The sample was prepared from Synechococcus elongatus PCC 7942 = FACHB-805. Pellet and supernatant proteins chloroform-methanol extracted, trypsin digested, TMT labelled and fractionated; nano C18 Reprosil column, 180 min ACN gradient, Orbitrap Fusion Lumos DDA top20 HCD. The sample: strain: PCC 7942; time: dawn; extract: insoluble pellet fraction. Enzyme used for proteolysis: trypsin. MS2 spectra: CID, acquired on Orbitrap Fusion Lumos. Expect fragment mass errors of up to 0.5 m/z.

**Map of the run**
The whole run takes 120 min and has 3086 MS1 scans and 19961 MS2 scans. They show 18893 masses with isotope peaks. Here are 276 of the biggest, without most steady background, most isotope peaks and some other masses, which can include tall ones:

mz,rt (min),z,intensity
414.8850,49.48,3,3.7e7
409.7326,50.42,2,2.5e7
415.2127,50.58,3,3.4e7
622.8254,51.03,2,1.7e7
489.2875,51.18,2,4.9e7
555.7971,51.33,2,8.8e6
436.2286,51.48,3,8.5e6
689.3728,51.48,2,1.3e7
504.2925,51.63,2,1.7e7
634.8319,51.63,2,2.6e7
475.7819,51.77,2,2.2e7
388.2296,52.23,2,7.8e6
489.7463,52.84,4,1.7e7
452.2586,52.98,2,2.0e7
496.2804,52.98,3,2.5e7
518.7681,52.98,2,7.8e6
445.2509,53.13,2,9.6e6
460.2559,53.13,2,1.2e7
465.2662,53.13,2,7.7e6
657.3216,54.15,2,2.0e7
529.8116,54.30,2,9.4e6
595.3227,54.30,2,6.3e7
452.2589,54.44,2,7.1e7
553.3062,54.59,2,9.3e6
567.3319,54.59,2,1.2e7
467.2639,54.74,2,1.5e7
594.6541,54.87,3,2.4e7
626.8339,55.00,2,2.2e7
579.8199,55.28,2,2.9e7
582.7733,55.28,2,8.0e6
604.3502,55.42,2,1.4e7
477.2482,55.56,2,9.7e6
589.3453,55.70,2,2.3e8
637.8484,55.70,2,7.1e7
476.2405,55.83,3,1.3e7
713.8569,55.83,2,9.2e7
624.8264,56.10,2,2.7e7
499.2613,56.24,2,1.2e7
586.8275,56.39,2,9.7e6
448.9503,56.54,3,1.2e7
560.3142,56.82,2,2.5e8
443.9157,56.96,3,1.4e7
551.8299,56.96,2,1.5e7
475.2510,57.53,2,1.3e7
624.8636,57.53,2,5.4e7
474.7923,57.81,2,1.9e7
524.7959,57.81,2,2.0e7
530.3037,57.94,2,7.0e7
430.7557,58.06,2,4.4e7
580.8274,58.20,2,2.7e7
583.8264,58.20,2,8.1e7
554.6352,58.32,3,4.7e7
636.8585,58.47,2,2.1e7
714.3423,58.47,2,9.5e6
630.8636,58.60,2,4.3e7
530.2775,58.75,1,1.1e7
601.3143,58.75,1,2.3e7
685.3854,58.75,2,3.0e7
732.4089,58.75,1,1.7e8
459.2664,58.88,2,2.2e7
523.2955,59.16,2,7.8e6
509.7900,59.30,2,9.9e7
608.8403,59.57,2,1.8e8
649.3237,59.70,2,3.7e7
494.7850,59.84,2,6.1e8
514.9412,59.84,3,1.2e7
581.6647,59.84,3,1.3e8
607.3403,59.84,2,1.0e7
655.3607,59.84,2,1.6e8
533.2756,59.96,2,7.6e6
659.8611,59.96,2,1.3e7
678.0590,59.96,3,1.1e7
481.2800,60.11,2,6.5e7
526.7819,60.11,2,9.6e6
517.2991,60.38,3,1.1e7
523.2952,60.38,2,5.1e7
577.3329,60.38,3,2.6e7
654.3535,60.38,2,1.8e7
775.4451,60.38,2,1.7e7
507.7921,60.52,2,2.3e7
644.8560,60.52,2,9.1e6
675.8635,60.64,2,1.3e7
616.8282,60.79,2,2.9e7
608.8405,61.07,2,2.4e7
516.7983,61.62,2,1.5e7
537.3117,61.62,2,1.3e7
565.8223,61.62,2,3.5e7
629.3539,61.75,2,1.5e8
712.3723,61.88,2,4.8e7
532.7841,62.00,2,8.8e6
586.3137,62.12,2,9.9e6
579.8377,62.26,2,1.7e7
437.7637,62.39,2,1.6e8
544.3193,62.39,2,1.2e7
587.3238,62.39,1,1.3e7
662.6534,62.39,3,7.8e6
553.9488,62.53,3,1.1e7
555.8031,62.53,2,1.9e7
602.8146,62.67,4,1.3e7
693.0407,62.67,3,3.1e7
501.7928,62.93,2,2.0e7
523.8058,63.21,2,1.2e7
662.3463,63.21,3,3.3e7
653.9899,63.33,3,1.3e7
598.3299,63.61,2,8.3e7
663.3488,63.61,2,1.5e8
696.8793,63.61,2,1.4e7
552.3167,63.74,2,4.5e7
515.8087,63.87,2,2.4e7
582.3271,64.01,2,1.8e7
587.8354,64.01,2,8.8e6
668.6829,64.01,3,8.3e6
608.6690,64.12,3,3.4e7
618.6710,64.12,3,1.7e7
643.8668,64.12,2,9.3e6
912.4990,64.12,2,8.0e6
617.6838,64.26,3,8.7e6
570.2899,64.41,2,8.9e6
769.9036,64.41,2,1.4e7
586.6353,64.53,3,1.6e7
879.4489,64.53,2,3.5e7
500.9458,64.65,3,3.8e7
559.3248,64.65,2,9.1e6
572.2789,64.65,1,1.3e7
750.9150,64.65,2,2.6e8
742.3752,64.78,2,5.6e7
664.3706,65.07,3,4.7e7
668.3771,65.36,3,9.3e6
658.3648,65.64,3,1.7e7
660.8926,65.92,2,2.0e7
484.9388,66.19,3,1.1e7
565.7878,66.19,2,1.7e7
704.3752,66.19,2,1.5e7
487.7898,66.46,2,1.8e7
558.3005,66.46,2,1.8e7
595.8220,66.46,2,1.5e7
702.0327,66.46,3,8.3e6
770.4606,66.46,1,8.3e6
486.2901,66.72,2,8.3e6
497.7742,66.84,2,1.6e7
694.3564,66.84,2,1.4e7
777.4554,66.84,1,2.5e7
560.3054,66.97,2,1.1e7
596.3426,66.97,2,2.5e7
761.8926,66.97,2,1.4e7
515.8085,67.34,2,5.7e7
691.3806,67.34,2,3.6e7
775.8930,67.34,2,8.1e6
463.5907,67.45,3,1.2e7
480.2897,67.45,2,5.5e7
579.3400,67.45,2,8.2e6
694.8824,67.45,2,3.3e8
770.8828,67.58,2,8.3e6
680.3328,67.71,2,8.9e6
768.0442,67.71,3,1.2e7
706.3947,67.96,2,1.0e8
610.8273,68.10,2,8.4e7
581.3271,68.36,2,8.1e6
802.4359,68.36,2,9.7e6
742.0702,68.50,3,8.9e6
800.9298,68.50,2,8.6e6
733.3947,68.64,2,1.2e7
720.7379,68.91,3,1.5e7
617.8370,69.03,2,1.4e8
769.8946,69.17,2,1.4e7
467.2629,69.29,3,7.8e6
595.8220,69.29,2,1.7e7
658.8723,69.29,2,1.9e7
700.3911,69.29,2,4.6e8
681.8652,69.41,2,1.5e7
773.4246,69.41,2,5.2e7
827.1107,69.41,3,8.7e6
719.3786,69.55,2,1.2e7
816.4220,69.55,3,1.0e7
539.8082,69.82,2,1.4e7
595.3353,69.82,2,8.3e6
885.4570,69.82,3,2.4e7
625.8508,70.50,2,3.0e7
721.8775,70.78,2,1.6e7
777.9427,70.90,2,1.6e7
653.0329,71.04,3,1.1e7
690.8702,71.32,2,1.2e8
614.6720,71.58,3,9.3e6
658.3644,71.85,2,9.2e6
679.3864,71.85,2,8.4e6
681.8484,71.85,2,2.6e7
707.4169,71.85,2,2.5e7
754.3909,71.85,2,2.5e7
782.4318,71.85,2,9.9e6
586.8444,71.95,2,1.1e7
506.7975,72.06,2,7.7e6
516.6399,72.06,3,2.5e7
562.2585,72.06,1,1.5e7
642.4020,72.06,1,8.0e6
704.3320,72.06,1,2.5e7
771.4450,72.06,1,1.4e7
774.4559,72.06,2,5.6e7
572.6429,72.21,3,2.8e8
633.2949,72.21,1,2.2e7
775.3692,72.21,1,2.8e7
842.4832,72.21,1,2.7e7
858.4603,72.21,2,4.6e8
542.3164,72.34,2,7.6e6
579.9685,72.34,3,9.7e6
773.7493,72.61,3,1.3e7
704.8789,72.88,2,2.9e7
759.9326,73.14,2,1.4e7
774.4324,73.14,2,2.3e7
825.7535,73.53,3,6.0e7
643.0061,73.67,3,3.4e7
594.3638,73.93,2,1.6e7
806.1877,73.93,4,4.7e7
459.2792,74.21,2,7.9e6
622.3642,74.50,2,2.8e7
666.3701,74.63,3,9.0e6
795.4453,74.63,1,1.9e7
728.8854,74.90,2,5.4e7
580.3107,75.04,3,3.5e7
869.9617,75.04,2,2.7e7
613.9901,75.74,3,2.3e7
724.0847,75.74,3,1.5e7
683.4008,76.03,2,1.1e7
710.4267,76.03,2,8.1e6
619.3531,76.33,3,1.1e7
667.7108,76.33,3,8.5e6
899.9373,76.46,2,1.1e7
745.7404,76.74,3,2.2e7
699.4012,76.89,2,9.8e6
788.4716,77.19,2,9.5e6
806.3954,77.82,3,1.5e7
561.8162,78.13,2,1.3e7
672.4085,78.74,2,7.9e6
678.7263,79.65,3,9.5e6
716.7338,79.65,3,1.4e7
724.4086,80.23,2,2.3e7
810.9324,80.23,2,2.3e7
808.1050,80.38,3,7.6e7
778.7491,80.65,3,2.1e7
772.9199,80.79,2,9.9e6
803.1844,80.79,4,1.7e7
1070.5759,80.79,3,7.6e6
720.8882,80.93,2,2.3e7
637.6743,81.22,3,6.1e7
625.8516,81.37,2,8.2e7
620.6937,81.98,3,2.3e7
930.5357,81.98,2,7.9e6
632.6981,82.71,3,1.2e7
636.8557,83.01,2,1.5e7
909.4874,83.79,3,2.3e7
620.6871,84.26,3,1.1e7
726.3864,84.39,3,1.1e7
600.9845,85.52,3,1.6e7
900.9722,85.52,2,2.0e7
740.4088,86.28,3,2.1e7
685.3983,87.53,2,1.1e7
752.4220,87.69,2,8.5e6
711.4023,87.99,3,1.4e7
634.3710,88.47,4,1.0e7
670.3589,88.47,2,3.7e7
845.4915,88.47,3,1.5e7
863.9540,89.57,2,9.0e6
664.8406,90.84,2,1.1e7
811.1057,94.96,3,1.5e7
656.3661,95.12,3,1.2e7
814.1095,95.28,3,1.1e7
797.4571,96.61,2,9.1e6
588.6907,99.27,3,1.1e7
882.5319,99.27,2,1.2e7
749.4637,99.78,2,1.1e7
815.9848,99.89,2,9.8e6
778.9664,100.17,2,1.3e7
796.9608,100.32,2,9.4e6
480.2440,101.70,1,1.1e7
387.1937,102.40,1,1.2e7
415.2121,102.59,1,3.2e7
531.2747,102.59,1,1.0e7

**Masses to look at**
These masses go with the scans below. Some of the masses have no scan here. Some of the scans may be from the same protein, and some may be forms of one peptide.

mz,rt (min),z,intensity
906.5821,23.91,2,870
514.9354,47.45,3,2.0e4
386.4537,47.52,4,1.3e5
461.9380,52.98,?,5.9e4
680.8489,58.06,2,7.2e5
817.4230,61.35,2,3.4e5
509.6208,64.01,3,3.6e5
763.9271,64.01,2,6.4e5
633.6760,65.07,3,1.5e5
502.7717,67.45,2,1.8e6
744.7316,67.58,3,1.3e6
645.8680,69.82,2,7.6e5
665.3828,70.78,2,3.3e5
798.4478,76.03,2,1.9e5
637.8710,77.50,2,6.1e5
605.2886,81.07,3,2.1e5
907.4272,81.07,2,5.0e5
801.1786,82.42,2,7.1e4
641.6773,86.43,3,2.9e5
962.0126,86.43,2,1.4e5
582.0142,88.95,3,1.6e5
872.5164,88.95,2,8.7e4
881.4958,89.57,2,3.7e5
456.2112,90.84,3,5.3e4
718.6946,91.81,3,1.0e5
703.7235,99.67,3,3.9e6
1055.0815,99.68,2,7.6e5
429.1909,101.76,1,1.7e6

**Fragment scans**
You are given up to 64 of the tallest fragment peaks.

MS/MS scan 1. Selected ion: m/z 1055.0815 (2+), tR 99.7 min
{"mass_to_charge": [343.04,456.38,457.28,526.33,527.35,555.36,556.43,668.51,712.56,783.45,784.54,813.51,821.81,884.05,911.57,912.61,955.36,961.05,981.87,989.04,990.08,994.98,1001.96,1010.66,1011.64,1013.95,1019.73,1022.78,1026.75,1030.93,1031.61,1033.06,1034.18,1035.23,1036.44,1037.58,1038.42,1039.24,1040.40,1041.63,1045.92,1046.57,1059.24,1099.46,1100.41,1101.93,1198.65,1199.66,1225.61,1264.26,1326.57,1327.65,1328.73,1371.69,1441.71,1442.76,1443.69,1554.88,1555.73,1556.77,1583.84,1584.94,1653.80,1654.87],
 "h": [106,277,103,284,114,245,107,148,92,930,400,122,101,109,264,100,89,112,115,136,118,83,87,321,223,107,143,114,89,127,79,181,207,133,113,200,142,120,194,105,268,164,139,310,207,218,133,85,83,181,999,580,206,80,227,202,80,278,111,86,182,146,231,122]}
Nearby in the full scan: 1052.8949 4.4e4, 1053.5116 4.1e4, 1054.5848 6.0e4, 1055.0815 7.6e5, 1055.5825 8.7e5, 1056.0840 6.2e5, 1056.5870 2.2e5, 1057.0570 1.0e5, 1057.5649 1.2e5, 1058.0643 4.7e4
Labelled peaks:
526.33	y4
813.51	y7
1099.46	y10
1198.65	y11
1326.57	y13
1441.71	y14
1554.88	y15
1653.80	y16
884.05	y17 2+
456.38	b2
555.36	b3
668.51	b4
783.45	b5
911.57	b7
1010.66	b8
1225.61	b10
1583.84	b14
1045.92	precursor-H2O 2+
457.28	b2 13C
556.43	b3 13C
784.54	b5 13C
912.61	b7 13C
1011.64	b8 13C
1100.41	y10 13C
1199.66	y11 13C
1327.65	y13 13C
1442.76	y14 13C
1555.73	y15 13C
1584.94	b14 13C
1654.87	y16 13C
Putative peptide: (tmt)-LLVLN(deam)GAVSQATADFFGR
ID confidence: very strong

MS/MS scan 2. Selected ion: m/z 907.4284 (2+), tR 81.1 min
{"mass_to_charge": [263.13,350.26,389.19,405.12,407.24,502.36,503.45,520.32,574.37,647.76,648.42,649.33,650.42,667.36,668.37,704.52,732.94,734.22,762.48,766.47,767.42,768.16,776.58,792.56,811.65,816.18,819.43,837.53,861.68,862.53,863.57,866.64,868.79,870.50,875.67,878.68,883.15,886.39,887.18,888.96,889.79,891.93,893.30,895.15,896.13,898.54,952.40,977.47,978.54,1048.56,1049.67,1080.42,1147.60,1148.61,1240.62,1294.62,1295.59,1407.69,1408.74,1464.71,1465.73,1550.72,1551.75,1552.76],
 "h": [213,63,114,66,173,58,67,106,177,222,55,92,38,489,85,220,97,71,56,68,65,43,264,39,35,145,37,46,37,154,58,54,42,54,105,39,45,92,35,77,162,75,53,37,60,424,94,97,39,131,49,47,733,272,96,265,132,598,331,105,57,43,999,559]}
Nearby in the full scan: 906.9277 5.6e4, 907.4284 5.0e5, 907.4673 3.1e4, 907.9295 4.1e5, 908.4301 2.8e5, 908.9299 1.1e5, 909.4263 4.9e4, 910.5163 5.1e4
Labelled peaks:
263.13	y2
350.26	y3
407.24	y4
520.32	y5
667.36	y6
766.47	y7
837.53	y8
952.40	y9
1080.42	y11
1240.62	y12
503.45	b2
574.37	b3
862.53	b6
977.47	b7
1048.56	b8
1147.60	b9
1294.62	b10
1407.69	b11
1464.71	b12
1551.75	b13
389.19	y4-H2O
502.36	y5-H2O
649.33	y6-H2O
819.43	y8-H2O
898.54	precursor-H2O 2+
650.42	y6-H2O 13C
668.37	y6 13C
863.57	b6 13C
978.54	b7 13C
1049.67	b8 13C
1148.61	b9 13C
1295.59	b10 13C
1408.74	b11 13C
1465.73	b12 13C
1552.76	b13 13C
Putative peptide: (tmt)-C(cam)IAC(cam)GADAVM(ox)IGSPF
ID confidence: very strong

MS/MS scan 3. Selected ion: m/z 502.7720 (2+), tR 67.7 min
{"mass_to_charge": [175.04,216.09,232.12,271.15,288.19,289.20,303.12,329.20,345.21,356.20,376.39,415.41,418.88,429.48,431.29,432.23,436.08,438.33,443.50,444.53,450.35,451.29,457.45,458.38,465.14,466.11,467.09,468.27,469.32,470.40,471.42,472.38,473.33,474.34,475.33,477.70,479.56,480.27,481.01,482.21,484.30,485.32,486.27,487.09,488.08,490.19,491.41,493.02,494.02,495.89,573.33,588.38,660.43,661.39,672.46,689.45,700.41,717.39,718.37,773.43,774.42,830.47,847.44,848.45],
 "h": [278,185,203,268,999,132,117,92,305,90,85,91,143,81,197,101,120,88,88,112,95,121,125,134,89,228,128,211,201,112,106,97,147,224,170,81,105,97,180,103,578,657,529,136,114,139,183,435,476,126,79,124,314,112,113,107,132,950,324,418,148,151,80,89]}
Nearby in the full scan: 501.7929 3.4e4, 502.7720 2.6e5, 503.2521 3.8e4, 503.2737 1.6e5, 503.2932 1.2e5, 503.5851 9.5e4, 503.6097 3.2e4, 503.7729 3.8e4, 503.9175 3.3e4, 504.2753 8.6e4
Labelled peaks: nothing assigned
Putative peptide: no confident match

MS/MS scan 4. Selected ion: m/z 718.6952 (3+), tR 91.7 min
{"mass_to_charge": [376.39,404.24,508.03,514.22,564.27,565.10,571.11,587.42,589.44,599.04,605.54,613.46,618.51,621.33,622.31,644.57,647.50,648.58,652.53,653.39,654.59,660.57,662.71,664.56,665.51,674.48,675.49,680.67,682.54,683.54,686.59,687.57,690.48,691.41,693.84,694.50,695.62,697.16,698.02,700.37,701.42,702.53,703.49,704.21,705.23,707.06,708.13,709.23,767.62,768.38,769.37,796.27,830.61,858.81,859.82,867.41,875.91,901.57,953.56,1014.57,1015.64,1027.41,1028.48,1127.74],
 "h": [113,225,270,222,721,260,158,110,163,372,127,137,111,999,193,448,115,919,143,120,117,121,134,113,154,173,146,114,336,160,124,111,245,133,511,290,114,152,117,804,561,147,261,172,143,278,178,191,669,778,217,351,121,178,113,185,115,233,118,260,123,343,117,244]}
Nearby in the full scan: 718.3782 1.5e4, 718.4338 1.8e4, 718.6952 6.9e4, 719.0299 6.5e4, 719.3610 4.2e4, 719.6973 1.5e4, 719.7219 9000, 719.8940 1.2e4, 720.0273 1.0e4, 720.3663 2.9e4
Labelled peaks:
404.24	y4
564.27	y5
621.33	y6
768.38	y7
867.41	y8
1027.41	y9
514.22	y9 2+
571.11	y10 2+
587.42	b3
901.57	b6
1014.57	b7
1127.74	b8
644.57	b9 2+
693.84	b10 2+
767.62	b11 2+
796.27	b12 2+
875.91	b13 2+
565.10	y5 13C
622.31	y6 13C
769.37	y7 13C
1015.64	b7 13C
1028.48	y9 13C
Putative peptide: (tmt)-PFIQGELIC(cam)VFGC(cam)GGDR
ID confidence: very strong

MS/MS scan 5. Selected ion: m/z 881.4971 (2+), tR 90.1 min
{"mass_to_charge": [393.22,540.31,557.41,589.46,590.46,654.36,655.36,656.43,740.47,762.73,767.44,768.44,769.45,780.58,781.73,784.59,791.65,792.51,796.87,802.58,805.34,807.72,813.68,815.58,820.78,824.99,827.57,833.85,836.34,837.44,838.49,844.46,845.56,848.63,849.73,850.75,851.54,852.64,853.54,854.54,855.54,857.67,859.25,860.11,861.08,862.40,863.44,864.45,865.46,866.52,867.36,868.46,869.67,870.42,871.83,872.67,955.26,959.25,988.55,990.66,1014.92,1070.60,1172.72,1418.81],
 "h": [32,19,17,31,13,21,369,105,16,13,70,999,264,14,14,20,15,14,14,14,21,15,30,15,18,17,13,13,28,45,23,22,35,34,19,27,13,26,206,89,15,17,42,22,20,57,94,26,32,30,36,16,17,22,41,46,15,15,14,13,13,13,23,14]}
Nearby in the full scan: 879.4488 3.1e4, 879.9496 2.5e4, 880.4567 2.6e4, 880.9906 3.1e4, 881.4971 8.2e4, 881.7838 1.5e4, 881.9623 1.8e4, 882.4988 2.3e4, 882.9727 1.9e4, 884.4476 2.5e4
Labelled peaks: nothing assigned
Putative peptide: none found

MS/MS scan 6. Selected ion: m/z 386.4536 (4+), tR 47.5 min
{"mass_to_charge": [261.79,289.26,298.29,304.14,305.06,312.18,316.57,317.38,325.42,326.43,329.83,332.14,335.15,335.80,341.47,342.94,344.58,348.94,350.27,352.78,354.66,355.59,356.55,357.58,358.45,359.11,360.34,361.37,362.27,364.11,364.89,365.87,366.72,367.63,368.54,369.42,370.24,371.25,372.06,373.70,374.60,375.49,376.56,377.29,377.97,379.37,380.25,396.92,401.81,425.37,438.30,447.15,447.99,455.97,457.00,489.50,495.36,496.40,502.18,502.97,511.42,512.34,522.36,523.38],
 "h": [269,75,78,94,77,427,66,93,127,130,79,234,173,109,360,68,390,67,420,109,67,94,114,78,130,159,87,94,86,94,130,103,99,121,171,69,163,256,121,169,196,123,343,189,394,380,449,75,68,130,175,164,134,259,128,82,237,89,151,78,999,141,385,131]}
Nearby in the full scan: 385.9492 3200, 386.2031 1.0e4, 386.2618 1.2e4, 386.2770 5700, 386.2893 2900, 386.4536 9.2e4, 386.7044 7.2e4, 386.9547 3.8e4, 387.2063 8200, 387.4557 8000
Labelled peaks:
312.18	y2
425.37	y3
522.36	y4
376.56	y6 2+
350.27	y8 3+
495.36	b3
396.92	b5 2+
511.42	b7 2+
341.47	b7 3+
496.40	b3 13C
523.38	y4 13C
Putative peptide: (tmt)-AGHHC(cam)TQPLHR
ID confidence: very strong

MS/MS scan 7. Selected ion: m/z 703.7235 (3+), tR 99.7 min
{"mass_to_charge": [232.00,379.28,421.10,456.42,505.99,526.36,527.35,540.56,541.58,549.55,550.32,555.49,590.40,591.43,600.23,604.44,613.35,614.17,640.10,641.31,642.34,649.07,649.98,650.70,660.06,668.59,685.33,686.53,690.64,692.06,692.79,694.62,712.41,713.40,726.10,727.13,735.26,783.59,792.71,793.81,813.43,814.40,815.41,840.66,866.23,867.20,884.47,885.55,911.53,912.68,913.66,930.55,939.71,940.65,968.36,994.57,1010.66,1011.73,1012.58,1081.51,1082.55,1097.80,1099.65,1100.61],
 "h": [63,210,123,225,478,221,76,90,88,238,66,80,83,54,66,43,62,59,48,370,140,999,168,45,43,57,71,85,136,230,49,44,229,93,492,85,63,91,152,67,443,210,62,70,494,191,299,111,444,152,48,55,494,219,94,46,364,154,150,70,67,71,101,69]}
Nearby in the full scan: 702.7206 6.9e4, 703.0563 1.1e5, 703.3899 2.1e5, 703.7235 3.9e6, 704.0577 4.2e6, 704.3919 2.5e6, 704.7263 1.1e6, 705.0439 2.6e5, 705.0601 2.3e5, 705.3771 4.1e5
The same neutral mass as scan 1, at another charge and at about the same time. Shared peaks include that scan's b3, b4, b5, b7, b8, y4, y7 and y10.
Labelled peaks:
379.28	y3
526.36	y4
641.31	y5
712.41	y6
813.43	y7
884.47	y8
1099.65	y10
456.42	b2
555.49	b3
668.59	b4
783.59	b5
840.66	b6
911.53	b7
1010.66	b8
505.99	b8 2+
1097.80	b9
549.55	b9 2+
613.35	b10 2+
649.07	b11 2+
792.71	b14 2+
866.23	b15 2+
939.71	b16 2+
968.36	b17 2+
994.57	y9-H2O
1081.51	y10-H2O
540.56	b9-H2O 2+
604.44	b10-H2O 2+
640.10	b11-H2O 2+
690.64	b12-H2O 2+
726.10	b13-H2O 2+
930.55	b16-H2O 2+
527.35	y4 13C
642.34	y5 13C
713.40	y6 13C
814.40	y7 13C
885.55	y8 13C
912.68	b7 13C
1011.73	b8 13C
1100.61	y10 13C
Putative peptide: (tmt)-LLVLN(deam)GAVSQATADFFGR
ID confidence: very strong

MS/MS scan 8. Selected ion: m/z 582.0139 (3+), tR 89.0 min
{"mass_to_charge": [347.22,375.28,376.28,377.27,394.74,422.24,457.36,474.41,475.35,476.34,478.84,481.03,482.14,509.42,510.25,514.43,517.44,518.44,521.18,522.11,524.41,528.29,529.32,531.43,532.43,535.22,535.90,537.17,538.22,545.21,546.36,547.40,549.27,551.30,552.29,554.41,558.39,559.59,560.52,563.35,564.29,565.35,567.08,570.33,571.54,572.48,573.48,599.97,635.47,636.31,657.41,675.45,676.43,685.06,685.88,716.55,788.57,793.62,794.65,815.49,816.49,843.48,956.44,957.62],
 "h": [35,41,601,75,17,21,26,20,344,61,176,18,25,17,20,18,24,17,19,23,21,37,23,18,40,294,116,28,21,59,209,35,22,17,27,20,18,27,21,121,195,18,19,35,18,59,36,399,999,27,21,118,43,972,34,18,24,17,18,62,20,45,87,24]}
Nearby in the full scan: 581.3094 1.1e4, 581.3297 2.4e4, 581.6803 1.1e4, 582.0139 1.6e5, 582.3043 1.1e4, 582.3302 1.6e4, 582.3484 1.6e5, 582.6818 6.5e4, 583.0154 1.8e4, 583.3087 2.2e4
Labelled peaks:
376.28	y1
475.35	y2
546.36	y3
675.45	y4
788.57	y5
843.48	b7
422.24	b7 2+
956.44	b8
478.84	b8 2+
535.22	b9 2+
599.97	b10 2+
635.47	b11 2+
685.06	b12 2+
457.36	y2-H2O
657.41	y4-H2O
377.27	y1 13C
476.34	y2 13C
547.40	y3 13C
676.43	y4 13C
957.62	b8 13C
Putative peptide: (tmt)-AGGVAEEIIEAVK(tmt)
ID confidence: very strong

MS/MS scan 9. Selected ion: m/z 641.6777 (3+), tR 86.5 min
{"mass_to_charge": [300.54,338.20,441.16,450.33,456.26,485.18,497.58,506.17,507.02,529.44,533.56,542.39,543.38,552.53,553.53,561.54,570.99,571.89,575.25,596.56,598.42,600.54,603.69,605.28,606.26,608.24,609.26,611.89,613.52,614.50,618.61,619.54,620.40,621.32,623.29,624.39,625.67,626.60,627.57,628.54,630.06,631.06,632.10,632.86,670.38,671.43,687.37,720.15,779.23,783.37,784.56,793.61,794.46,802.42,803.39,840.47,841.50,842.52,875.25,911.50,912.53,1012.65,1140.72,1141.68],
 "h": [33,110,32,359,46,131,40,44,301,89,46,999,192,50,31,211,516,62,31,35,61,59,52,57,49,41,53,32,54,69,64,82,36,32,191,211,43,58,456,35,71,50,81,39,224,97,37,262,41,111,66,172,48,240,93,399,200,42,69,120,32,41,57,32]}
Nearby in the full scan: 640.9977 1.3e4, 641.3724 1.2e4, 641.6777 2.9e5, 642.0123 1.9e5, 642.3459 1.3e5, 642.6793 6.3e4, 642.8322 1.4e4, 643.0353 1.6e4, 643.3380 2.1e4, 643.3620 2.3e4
Labelled peaks:
338.20	y2
485.18	y3
670.38	y5
783.37	y6
840.47	y7
911.50	y8
456.26	y8 2+
561.54	y10 2+
529.44	b3
687.37	b5
802.42	b6
450.33	b7 2+
1012.65	b8
507.02	b8 2+
1140.72	b10
570.99	b10 2+
627.57	b11 2+
720.15	b13 2+
793.61	b14 2+
542.39	y4 or b9 2+
671.43	y5 13C
784.56	y6 13C
803.39	b6 13C
841.50	y7 13C
912.53	y8 13C
1141.68	b10 13C
Putative peptide: (tmt)-DAIASDPLAGLQGFYR
ID confidence: very strong

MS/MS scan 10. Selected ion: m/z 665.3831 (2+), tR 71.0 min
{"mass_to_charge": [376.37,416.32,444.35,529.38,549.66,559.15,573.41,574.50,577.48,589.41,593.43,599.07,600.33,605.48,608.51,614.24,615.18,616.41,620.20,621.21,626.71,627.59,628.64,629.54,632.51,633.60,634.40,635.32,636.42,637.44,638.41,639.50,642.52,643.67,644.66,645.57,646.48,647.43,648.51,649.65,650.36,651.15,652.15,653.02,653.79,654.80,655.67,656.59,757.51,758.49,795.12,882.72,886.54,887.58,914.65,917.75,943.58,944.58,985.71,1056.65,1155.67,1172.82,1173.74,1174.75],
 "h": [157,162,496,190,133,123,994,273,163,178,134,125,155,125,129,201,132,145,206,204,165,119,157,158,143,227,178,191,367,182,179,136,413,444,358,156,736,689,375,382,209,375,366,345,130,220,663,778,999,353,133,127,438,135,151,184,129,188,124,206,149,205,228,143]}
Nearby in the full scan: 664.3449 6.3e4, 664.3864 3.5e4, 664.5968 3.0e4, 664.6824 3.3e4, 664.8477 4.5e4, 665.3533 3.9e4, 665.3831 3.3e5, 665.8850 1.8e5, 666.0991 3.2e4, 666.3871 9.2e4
Labelled peaks:
444.35	y4
573.41	y5
914.65	y8
416.32	b2
529.38	b3
642.52	b4
757.51	b5
886.54	b6
985.71	b7
1056.65	b8
1155.67	b9
656.59	precursor-H2O 2+
574.50	y5 13C
758.49	b5 13C
887.58	b6 13C
Putative peptide: (tmt)-GELIDQ(deam)VAVR
ID confidence: very strong

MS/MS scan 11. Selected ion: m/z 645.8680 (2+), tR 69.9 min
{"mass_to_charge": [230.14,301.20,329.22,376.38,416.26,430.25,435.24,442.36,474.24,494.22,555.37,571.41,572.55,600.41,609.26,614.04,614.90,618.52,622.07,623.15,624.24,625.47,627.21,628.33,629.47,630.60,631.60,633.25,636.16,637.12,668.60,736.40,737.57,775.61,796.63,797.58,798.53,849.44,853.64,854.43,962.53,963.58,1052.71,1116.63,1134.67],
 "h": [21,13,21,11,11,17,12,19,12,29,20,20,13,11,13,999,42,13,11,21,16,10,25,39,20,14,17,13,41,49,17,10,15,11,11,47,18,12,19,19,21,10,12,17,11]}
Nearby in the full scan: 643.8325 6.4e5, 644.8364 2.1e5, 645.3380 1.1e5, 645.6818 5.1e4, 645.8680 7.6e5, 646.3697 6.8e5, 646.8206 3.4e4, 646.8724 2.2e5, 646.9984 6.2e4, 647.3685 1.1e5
Labelled peaks:
494.22	y4
623.15	y5
962.53	y8
329.22	b1
797.58	b5
637.12	precursor-H2O 2+
798.53	b5 13C
963.58	y8 13C
Putative peptide: (tmt)-VILIEGM(ox)DR
ID confidence: strong

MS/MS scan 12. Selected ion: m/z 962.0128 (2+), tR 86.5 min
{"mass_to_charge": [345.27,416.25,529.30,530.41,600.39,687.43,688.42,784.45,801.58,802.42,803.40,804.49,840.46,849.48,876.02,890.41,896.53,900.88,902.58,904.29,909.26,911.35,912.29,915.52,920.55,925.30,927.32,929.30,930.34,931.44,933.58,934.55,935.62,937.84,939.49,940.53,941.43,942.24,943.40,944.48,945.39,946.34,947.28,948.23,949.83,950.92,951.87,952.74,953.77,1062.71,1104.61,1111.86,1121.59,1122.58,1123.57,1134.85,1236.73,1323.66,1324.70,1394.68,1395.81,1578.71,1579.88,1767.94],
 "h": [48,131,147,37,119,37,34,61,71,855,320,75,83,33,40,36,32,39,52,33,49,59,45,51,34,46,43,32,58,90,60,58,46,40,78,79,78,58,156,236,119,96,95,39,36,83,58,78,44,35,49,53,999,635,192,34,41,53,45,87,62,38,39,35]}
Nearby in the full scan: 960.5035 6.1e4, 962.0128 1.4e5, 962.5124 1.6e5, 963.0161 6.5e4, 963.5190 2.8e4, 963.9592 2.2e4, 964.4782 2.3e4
Same neutral mass as scan 9, at another charge and at about the same time. Recurring here: scan 9's b3, b5, b6, y7 and y8.
Labelled peaks:
840.46	y7
911.35	y8
1121.59	y10
1236.73	y11
1323.66	y12
1394.68	y13
1578.71	y15
345.27	b1
416.25	b2
529.30	b3
600.39	b4
687.43	b5
802.42	b6
1104.61	y10-NH3
784.45	b6-H2O
530.41	b3 13C
803.40	b6 13C
1122.58	y10 13C
1324.70	y12 13C
1395.81	y13 13C
1579.88	y15 13C
Putative peptide: (tmt)-DAIASDPLAGLQGFYR
ID confidence: very strong

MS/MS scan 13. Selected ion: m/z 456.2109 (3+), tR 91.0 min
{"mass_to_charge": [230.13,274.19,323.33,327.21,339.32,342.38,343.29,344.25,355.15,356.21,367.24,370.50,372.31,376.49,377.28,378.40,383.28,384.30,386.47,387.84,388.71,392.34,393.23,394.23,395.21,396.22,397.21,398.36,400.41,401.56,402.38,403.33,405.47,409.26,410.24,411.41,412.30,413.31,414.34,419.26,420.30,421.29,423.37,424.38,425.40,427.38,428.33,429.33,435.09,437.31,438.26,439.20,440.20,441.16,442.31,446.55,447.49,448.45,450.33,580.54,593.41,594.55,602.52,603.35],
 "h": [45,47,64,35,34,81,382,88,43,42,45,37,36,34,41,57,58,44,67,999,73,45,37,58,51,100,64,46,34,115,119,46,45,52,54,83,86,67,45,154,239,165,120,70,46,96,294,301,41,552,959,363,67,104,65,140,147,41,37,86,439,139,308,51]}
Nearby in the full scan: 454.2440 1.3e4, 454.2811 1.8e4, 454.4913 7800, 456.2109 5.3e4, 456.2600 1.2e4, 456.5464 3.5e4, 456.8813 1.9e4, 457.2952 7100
Labelled peaks: nothing assigned
Putative peptide: no peptide assigned

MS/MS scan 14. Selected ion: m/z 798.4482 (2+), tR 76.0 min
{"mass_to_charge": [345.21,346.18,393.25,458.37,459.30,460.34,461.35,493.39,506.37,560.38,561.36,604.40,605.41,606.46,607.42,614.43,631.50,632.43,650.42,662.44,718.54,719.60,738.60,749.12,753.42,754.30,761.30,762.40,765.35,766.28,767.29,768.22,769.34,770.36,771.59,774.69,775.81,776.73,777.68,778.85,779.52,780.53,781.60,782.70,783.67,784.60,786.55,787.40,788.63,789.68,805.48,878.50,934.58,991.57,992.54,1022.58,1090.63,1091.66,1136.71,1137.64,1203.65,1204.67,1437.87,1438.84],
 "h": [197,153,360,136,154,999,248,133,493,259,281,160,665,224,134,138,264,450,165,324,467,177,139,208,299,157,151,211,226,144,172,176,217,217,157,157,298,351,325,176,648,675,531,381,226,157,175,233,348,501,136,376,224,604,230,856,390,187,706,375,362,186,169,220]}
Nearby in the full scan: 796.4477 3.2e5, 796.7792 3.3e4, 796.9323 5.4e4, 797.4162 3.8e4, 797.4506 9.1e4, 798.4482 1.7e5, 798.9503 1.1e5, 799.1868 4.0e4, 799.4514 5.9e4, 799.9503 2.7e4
Labelled peaks:
460.34	y4
662.44	y6
878.50	y8
991.57	y9
1090.63	y10
1203.65	y11
393.25	b1
506.37	b2
605.41	b3
718.54	b4
805.48	b5
934.58	b6
1136.71	b8
789.68	precursor-H2O 2+
461.35	y4 13C
606.46	b3 13C
719.60	b4 13C
992.54	y9 13C
1091.66	y10 13C
1137.64	b8 13C
1204.67	y11 13C
Putative peptide: (tmt)-YLVLSESDATLR
ID confidence: very strong

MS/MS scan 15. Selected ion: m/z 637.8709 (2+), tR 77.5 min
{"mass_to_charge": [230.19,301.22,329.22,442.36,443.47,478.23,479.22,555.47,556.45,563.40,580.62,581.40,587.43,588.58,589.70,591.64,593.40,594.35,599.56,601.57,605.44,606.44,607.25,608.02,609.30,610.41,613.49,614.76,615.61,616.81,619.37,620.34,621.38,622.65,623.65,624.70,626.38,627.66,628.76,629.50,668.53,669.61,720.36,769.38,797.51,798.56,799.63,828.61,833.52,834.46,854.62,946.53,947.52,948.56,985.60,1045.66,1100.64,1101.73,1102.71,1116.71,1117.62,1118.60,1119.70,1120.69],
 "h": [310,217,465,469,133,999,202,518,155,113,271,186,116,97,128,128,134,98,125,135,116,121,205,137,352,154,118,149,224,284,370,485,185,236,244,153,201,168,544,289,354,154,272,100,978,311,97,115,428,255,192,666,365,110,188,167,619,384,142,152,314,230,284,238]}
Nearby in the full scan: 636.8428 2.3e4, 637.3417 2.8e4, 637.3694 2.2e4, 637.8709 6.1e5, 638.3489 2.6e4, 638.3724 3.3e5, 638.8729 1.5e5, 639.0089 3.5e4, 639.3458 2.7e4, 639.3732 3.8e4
Relative to scan 11, this peptide measures about 15.99 Da lighter. Shared peaks include scan 11's b1 and b5. Moved by the same mass: that scan's y4 to 478.23, y5 to 607.25, y8 to 946.53.
Labelled peaks:
478.23	y4
607.25	y5
720.36	y6
833.52	y7
946.53	y8
329.22	b1
442.36	b2
555.47	b3
668.53	b4
797.51	b5
854.62	b6
985.60	b7
1100.64	b8
301.22	a1
628.76	precursor-H2O 2+
443.47	b2 13C
479.22	y4 13C
556.45	b3 13C
669.61	b4 13C
798.56	b5 13C
834.46	y7 13C
947.52	y8 13C
1101.73	b8 13C
Putative peptide: (tmt)-VILIEGMDR
ID confidence: very strong

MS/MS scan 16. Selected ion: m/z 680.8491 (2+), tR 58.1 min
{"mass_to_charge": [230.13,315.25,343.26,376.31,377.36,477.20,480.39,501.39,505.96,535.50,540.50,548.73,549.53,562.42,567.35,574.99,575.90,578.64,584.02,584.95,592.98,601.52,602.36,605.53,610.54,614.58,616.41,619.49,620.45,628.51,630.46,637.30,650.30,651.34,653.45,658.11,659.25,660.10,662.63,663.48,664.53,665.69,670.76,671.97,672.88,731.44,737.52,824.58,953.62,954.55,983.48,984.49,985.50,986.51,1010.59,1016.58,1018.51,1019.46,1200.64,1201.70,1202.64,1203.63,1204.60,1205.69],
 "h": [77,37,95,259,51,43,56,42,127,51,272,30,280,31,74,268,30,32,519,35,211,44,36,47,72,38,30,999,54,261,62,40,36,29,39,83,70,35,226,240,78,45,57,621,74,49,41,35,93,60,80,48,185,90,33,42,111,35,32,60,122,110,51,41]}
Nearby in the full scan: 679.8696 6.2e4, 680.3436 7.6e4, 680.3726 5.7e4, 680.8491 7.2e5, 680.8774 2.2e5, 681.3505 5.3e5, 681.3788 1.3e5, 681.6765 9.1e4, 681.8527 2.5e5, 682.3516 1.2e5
Labelled peaks:
1018.51	y11
343.26	b1
480.39	b2
567.35	b3
737.52	b5
824.58	b6
953.62	b7
1010.59	b8
505.96	b8 2+
592.98	b10 2+
628.51	b11 2+
662.63	b4-H2O
540.50	b9-H2O 2+
584.02	b10-H2O 2+
619.49	b11-H2O 2+
315.25	a1
549.53	b9 2+ or b3-H2O
663.48	b4-NH3 or y8-H2O
671.97	precursor-H2O 2+
954.55	b7 13C
1019.46	y11 13C
Putative peptide: (tmt)-LHSLGSEGSSAS
ID confidence: very strong

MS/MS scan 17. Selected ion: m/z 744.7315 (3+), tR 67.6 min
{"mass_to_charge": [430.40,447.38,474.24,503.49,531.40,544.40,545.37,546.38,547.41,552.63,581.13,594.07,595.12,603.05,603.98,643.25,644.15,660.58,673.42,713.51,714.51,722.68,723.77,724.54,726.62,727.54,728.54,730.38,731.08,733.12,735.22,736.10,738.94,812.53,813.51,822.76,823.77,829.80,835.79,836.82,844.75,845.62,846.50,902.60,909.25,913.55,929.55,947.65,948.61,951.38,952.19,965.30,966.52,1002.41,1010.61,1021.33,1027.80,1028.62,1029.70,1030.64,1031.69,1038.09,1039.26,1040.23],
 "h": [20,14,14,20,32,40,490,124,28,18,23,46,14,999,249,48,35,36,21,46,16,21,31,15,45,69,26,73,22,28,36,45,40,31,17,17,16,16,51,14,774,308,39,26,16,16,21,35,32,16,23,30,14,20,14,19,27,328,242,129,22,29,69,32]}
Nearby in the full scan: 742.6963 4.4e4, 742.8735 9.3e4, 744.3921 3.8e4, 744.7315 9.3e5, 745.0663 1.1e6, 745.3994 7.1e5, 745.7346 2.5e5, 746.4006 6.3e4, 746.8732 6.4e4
Labelled peaks:
531.40	y5
947.65	y8
603.05	y10 2+
660.58	y11 2+
844.75	y15 2+
430.40	b2
545.37	b3
713.51	b5
812.53	b6
1028.62	b8
929.55	y8-H2O
546.38	b3 13C
714.51	b5 13C
813.51	b6 13C
Putative peptide: (tmt)-TVDPAVTDTRW(ox)TIGGIER
ID confidence: moderate

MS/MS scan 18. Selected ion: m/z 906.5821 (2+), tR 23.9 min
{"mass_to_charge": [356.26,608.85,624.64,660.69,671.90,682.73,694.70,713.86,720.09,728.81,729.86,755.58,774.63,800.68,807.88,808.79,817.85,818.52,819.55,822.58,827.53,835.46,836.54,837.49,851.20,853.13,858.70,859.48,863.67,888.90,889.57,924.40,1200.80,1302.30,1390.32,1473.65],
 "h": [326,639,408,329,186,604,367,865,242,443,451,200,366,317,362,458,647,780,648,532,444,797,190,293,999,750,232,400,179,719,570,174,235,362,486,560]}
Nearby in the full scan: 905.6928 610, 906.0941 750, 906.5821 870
Labelled peaks: nothing assigned
Putative peptide: unassigned

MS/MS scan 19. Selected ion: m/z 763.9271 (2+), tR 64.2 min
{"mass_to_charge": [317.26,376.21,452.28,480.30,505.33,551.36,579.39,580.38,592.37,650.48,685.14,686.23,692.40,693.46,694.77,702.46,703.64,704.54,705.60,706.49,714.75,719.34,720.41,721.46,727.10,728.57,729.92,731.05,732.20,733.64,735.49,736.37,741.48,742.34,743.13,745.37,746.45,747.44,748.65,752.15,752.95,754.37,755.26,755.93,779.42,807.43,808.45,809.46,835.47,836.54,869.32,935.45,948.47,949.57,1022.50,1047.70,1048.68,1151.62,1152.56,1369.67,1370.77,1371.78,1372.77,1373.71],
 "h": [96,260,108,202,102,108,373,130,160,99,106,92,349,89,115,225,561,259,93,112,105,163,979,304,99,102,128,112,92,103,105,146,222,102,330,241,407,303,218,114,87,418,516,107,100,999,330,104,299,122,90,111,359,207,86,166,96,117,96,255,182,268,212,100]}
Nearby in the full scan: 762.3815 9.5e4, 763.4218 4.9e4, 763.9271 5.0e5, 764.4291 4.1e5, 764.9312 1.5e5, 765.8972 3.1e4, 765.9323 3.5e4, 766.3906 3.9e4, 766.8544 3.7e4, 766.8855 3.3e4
Labelled peaks:
376.21	y1
505.33	y2
592.37	y3
720.41	y4
835.47	y5
948.47	y6
1047.70	y7
317.26	b1
480.30	b2
579.39	b3
692.40	b4
807.43	b5
935.45	b6
1022.50	b7
1151.62	b8
452.28	a2
551.36	a3
779.42	a5
755.26	precursor-H2O 2+
580.38	b3 13C
693.46	b4 13C
721.46	y4 13C
808.45	b5 13C
836.54	y5 13C
949.57	y6 13C
1048.68	y7 13C
1152.56	b8 13C
Putative peptide: (tmt)-SYVLDQSEK(tmt)
ID confidence: very strong

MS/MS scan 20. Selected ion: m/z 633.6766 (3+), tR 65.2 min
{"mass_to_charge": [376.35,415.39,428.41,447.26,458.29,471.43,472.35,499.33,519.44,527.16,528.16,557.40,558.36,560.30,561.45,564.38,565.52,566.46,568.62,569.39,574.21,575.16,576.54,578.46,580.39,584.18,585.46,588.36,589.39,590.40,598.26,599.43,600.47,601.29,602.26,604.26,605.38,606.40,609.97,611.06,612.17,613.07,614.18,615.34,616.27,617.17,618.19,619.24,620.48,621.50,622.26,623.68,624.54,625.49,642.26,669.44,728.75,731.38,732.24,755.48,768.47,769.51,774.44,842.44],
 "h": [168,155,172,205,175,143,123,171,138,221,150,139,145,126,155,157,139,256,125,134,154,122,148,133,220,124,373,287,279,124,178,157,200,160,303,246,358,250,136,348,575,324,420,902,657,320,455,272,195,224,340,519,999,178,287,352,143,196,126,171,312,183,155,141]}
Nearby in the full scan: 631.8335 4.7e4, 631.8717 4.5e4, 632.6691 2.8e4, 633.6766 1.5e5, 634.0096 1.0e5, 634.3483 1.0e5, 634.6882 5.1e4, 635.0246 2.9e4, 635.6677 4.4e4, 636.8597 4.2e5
Labelled peaks:
527.16	y4
642.26	y5
842.44	y7
566.46	y10 2+
499.33	b3
669.44	b5
768.47	b6
769.51	b6 13C
Putative peptide: (tmt)-AVVLGVSSDSIDSHQR
ID confidence: strong

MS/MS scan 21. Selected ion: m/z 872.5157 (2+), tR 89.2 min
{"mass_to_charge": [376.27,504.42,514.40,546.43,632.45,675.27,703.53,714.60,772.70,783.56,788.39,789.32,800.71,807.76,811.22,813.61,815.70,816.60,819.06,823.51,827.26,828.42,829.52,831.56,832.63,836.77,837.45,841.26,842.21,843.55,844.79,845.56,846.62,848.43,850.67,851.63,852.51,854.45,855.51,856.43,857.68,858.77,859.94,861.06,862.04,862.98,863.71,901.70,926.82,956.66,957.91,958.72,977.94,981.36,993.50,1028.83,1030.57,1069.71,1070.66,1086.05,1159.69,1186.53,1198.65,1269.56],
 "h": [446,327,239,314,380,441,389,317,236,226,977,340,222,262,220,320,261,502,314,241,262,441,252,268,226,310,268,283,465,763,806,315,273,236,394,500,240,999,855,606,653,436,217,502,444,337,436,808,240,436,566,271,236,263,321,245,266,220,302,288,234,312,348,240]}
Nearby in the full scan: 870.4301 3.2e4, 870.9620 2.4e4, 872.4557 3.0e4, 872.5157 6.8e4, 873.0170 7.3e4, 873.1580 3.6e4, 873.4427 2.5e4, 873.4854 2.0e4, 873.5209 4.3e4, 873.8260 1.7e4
The same neutral mass as scan 8, at another charge and at about the same time. The peaks in common include that scan's b7, b8, y1, y3, y4 and y5.
Labelled peaks:
376.27	y1
546.43	y3
675.27	y4
788.39	y5
901.70	y6
1030.57	y7
1159.69	y8
514.40	b4
843.55	b7
956.66	b8
1069.71	b9
1198.65	b10
1269.56	b11
863.71	precursor-H2O 2+
789.32	y5 13C
Putative peptide: (tmt)-AGGVAEEIIEAVK(tmt)
ID confidence: very strong

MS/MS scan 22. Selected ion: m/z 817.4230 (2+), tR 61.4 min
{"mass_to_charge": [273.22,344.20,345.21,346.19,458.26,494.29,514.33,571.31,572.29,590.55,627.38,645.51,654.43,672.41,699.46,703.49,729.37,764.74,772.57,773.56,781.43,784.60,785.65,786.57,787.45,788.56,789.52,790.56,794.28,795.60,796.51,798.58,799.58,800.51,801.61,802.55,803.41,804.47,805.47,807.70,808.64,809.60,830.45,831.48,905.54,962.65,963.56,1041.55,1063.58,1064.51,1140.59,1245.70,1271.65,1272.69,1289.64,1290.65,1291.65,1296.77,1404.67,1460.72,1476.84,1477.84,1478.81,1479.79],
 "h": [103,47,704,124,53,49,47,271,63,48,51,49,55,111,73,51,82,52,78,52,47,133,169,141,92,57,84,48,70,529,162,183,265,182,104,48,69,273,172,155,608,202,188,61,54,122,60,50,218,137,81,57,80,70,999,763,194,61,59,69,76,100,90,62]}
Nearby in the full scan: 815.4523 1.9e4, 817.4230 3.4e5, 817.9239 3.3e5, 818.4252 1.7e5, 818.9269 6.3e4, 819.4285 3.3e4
Labelled peaks:
494.29	y4
804.47	y7
905.54	y8
962.65	y9
1063.58	y10
1289.64	y12
645.51	y12 2+
345.21	b1
571.31	b3
672.41	b4
729.37	b5
830.45	b6
1041.55	b8
1140.59	b9
1296.77	b11
1271.65	y12-H2O
654.43	b4-H2O
808.64	precursor-H2O 2+
572.29	b3 13C
805.47	y7 13C
831.48	b6 13C
963.56	y9 13C
1064.51	y10 13C
1290.65	y12 13C
Putative peptide: (tmt)-DPETGTPNVGVYR
ID confidence: very strong

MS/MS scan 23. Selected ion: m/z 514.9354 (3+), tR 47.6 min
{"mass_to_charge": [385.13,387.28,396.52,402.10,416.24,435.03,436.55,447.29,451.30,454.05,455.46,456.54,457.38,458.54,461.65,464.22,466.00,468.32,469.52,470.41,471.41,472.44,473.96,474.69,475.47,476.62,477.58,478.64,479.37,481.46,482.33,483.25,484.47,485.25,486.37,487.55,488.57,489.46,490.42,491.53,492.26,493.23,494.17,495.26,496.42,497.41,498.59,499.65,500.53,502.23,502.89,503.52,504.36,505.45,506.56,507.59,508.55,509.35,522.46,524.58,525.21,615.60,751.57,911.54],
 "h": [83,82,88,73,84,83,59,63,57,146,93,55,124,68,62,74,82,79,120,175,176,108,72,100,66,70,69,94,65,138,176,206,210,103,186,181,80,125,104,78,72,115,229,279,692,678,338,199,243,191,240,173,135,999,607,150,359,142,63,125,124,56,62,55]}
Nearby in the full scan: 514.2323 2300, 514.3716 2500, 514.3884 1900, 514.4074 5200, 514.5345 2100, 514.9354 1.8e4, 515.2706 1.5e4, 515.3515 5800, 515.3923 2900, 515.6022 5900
Labelled peaks:
522.46	y4
751.57	y6
911.54	y7
495.26	b3
Putative peptide: (tmt)-AGHHC(cam)TQPLHR
ID confidence: strong

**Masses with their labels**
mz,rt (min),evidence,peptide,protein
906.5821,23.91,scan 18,not assigned,-
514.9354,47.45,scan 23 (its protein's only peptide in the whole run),(tmt)-AGHHC(cam)TQPLHR,cysteine desulfurase (Q31MF1) (rests on one peptide)
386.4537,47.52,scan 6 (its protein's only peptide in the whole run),(tmt)-AGHHC(cam)TQPLHR,cysteine desulfurase (Q31MF1) (rests on one peptide)
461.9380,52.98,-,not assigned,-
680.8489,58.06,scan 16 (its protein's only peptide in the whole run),(tmt)-LHSLGSEGSSAS,Uncharacterized protein (Q31RZ7) (rests on one peptide)
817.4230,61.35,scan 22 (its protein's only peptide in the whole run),(tmt)-DPETGTPNVGVYR,3-octaprenyl-4hydroxybenzoate decarboxylase (Q31K01) (rests on one peptide)
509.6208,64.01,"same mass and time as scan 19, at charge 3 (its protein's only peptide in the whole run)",(tmt)-SYVLDQSEK(tmt),petJ (rests on one peptide)
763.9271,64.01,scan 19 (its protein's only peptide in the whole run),(tmt)-SYVLDQSEK(tmt),petJ (rests on one peptide)
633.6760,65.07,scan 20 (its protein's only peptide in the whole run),(tmt)-AVVLGVSSDSIDSHQR,thioredoxin-dependent peroxiredoxin (Q31LU7) (rests on one peptide)
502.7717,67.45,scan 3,not assigned,-
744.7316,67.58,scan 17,(tmt)-TVDPAVTDTRW(ox)TIGGIER (uncertain),"IMP dehydrogenase related 2 (Q31M58), if the peptide is right"
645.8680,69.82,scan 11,(tmt)-VILIEGM(ox)DR,Type 2 NADH dehydrogenase (Q31S36)
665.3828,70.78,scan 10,(tmt)-GELIDQ(deam)VAVR,Bacterial nucleoid protein Hbs (Q31KZ1)
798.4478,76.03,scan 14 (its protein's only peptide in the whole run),(tmt)-YLVLSESDATLR,DUF3352 domain-containing protein (Q31QF0) (rests on one peptide)
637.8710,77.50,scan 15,(tmt)-VILIEGMDR,Type 2 NADH dehydrogenase (Q31S36)
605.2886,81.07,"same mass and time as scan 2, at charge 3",(tmt)-C(cam)IAC(cam)GADAVM(ox)IGSPF,IMP dehydrogenase related 2 (Q31M58)
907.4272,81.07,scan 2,(tmt)-C(cam)IAC(cam)GADAVM(ox)IGSPF,IMP dehydrogenase related 2 (Q31M58)
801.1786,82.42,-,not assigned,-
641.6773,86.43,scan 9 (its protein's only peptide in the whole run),(tmt)-DAIASDPLAGLQGFYR,Alpha/beta hydrolase (Q31SA9) (rests on one peptide)
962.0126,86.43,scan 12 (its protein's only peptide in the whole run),(tmt)-DAIASDPLAGLQGFYR,Alpha/beta hydrolase (Q31SA9) (rests on one peptide)
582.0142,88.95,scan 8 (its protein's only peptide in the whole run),(tmt)-AGGVAEEIIEAVK(tmt),dacA (rests on one peptide)
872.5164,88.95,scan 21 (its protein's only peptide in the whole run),(tmt)-AGGVAEEIIEAVK(tmt),dacA (rests on one peptide)
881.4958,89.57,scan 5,not assigned,-
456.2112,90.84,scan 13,not assigned,-
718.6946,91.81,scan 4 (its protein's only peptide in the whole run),(tmt)-PFIQGELIC(cam)VFGC(cam)GGDR,murE (rests on one peptide)
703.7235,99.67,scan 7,(tmt)-LLVLN(deam)GAVSQATADFFGR,Uncharacterized protein (Q31NQ8)
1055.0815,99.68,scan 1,(tmt)-LLVLN(deam)GAVSQATADFFGR,Uncharacterized protein (Q31NQ8)
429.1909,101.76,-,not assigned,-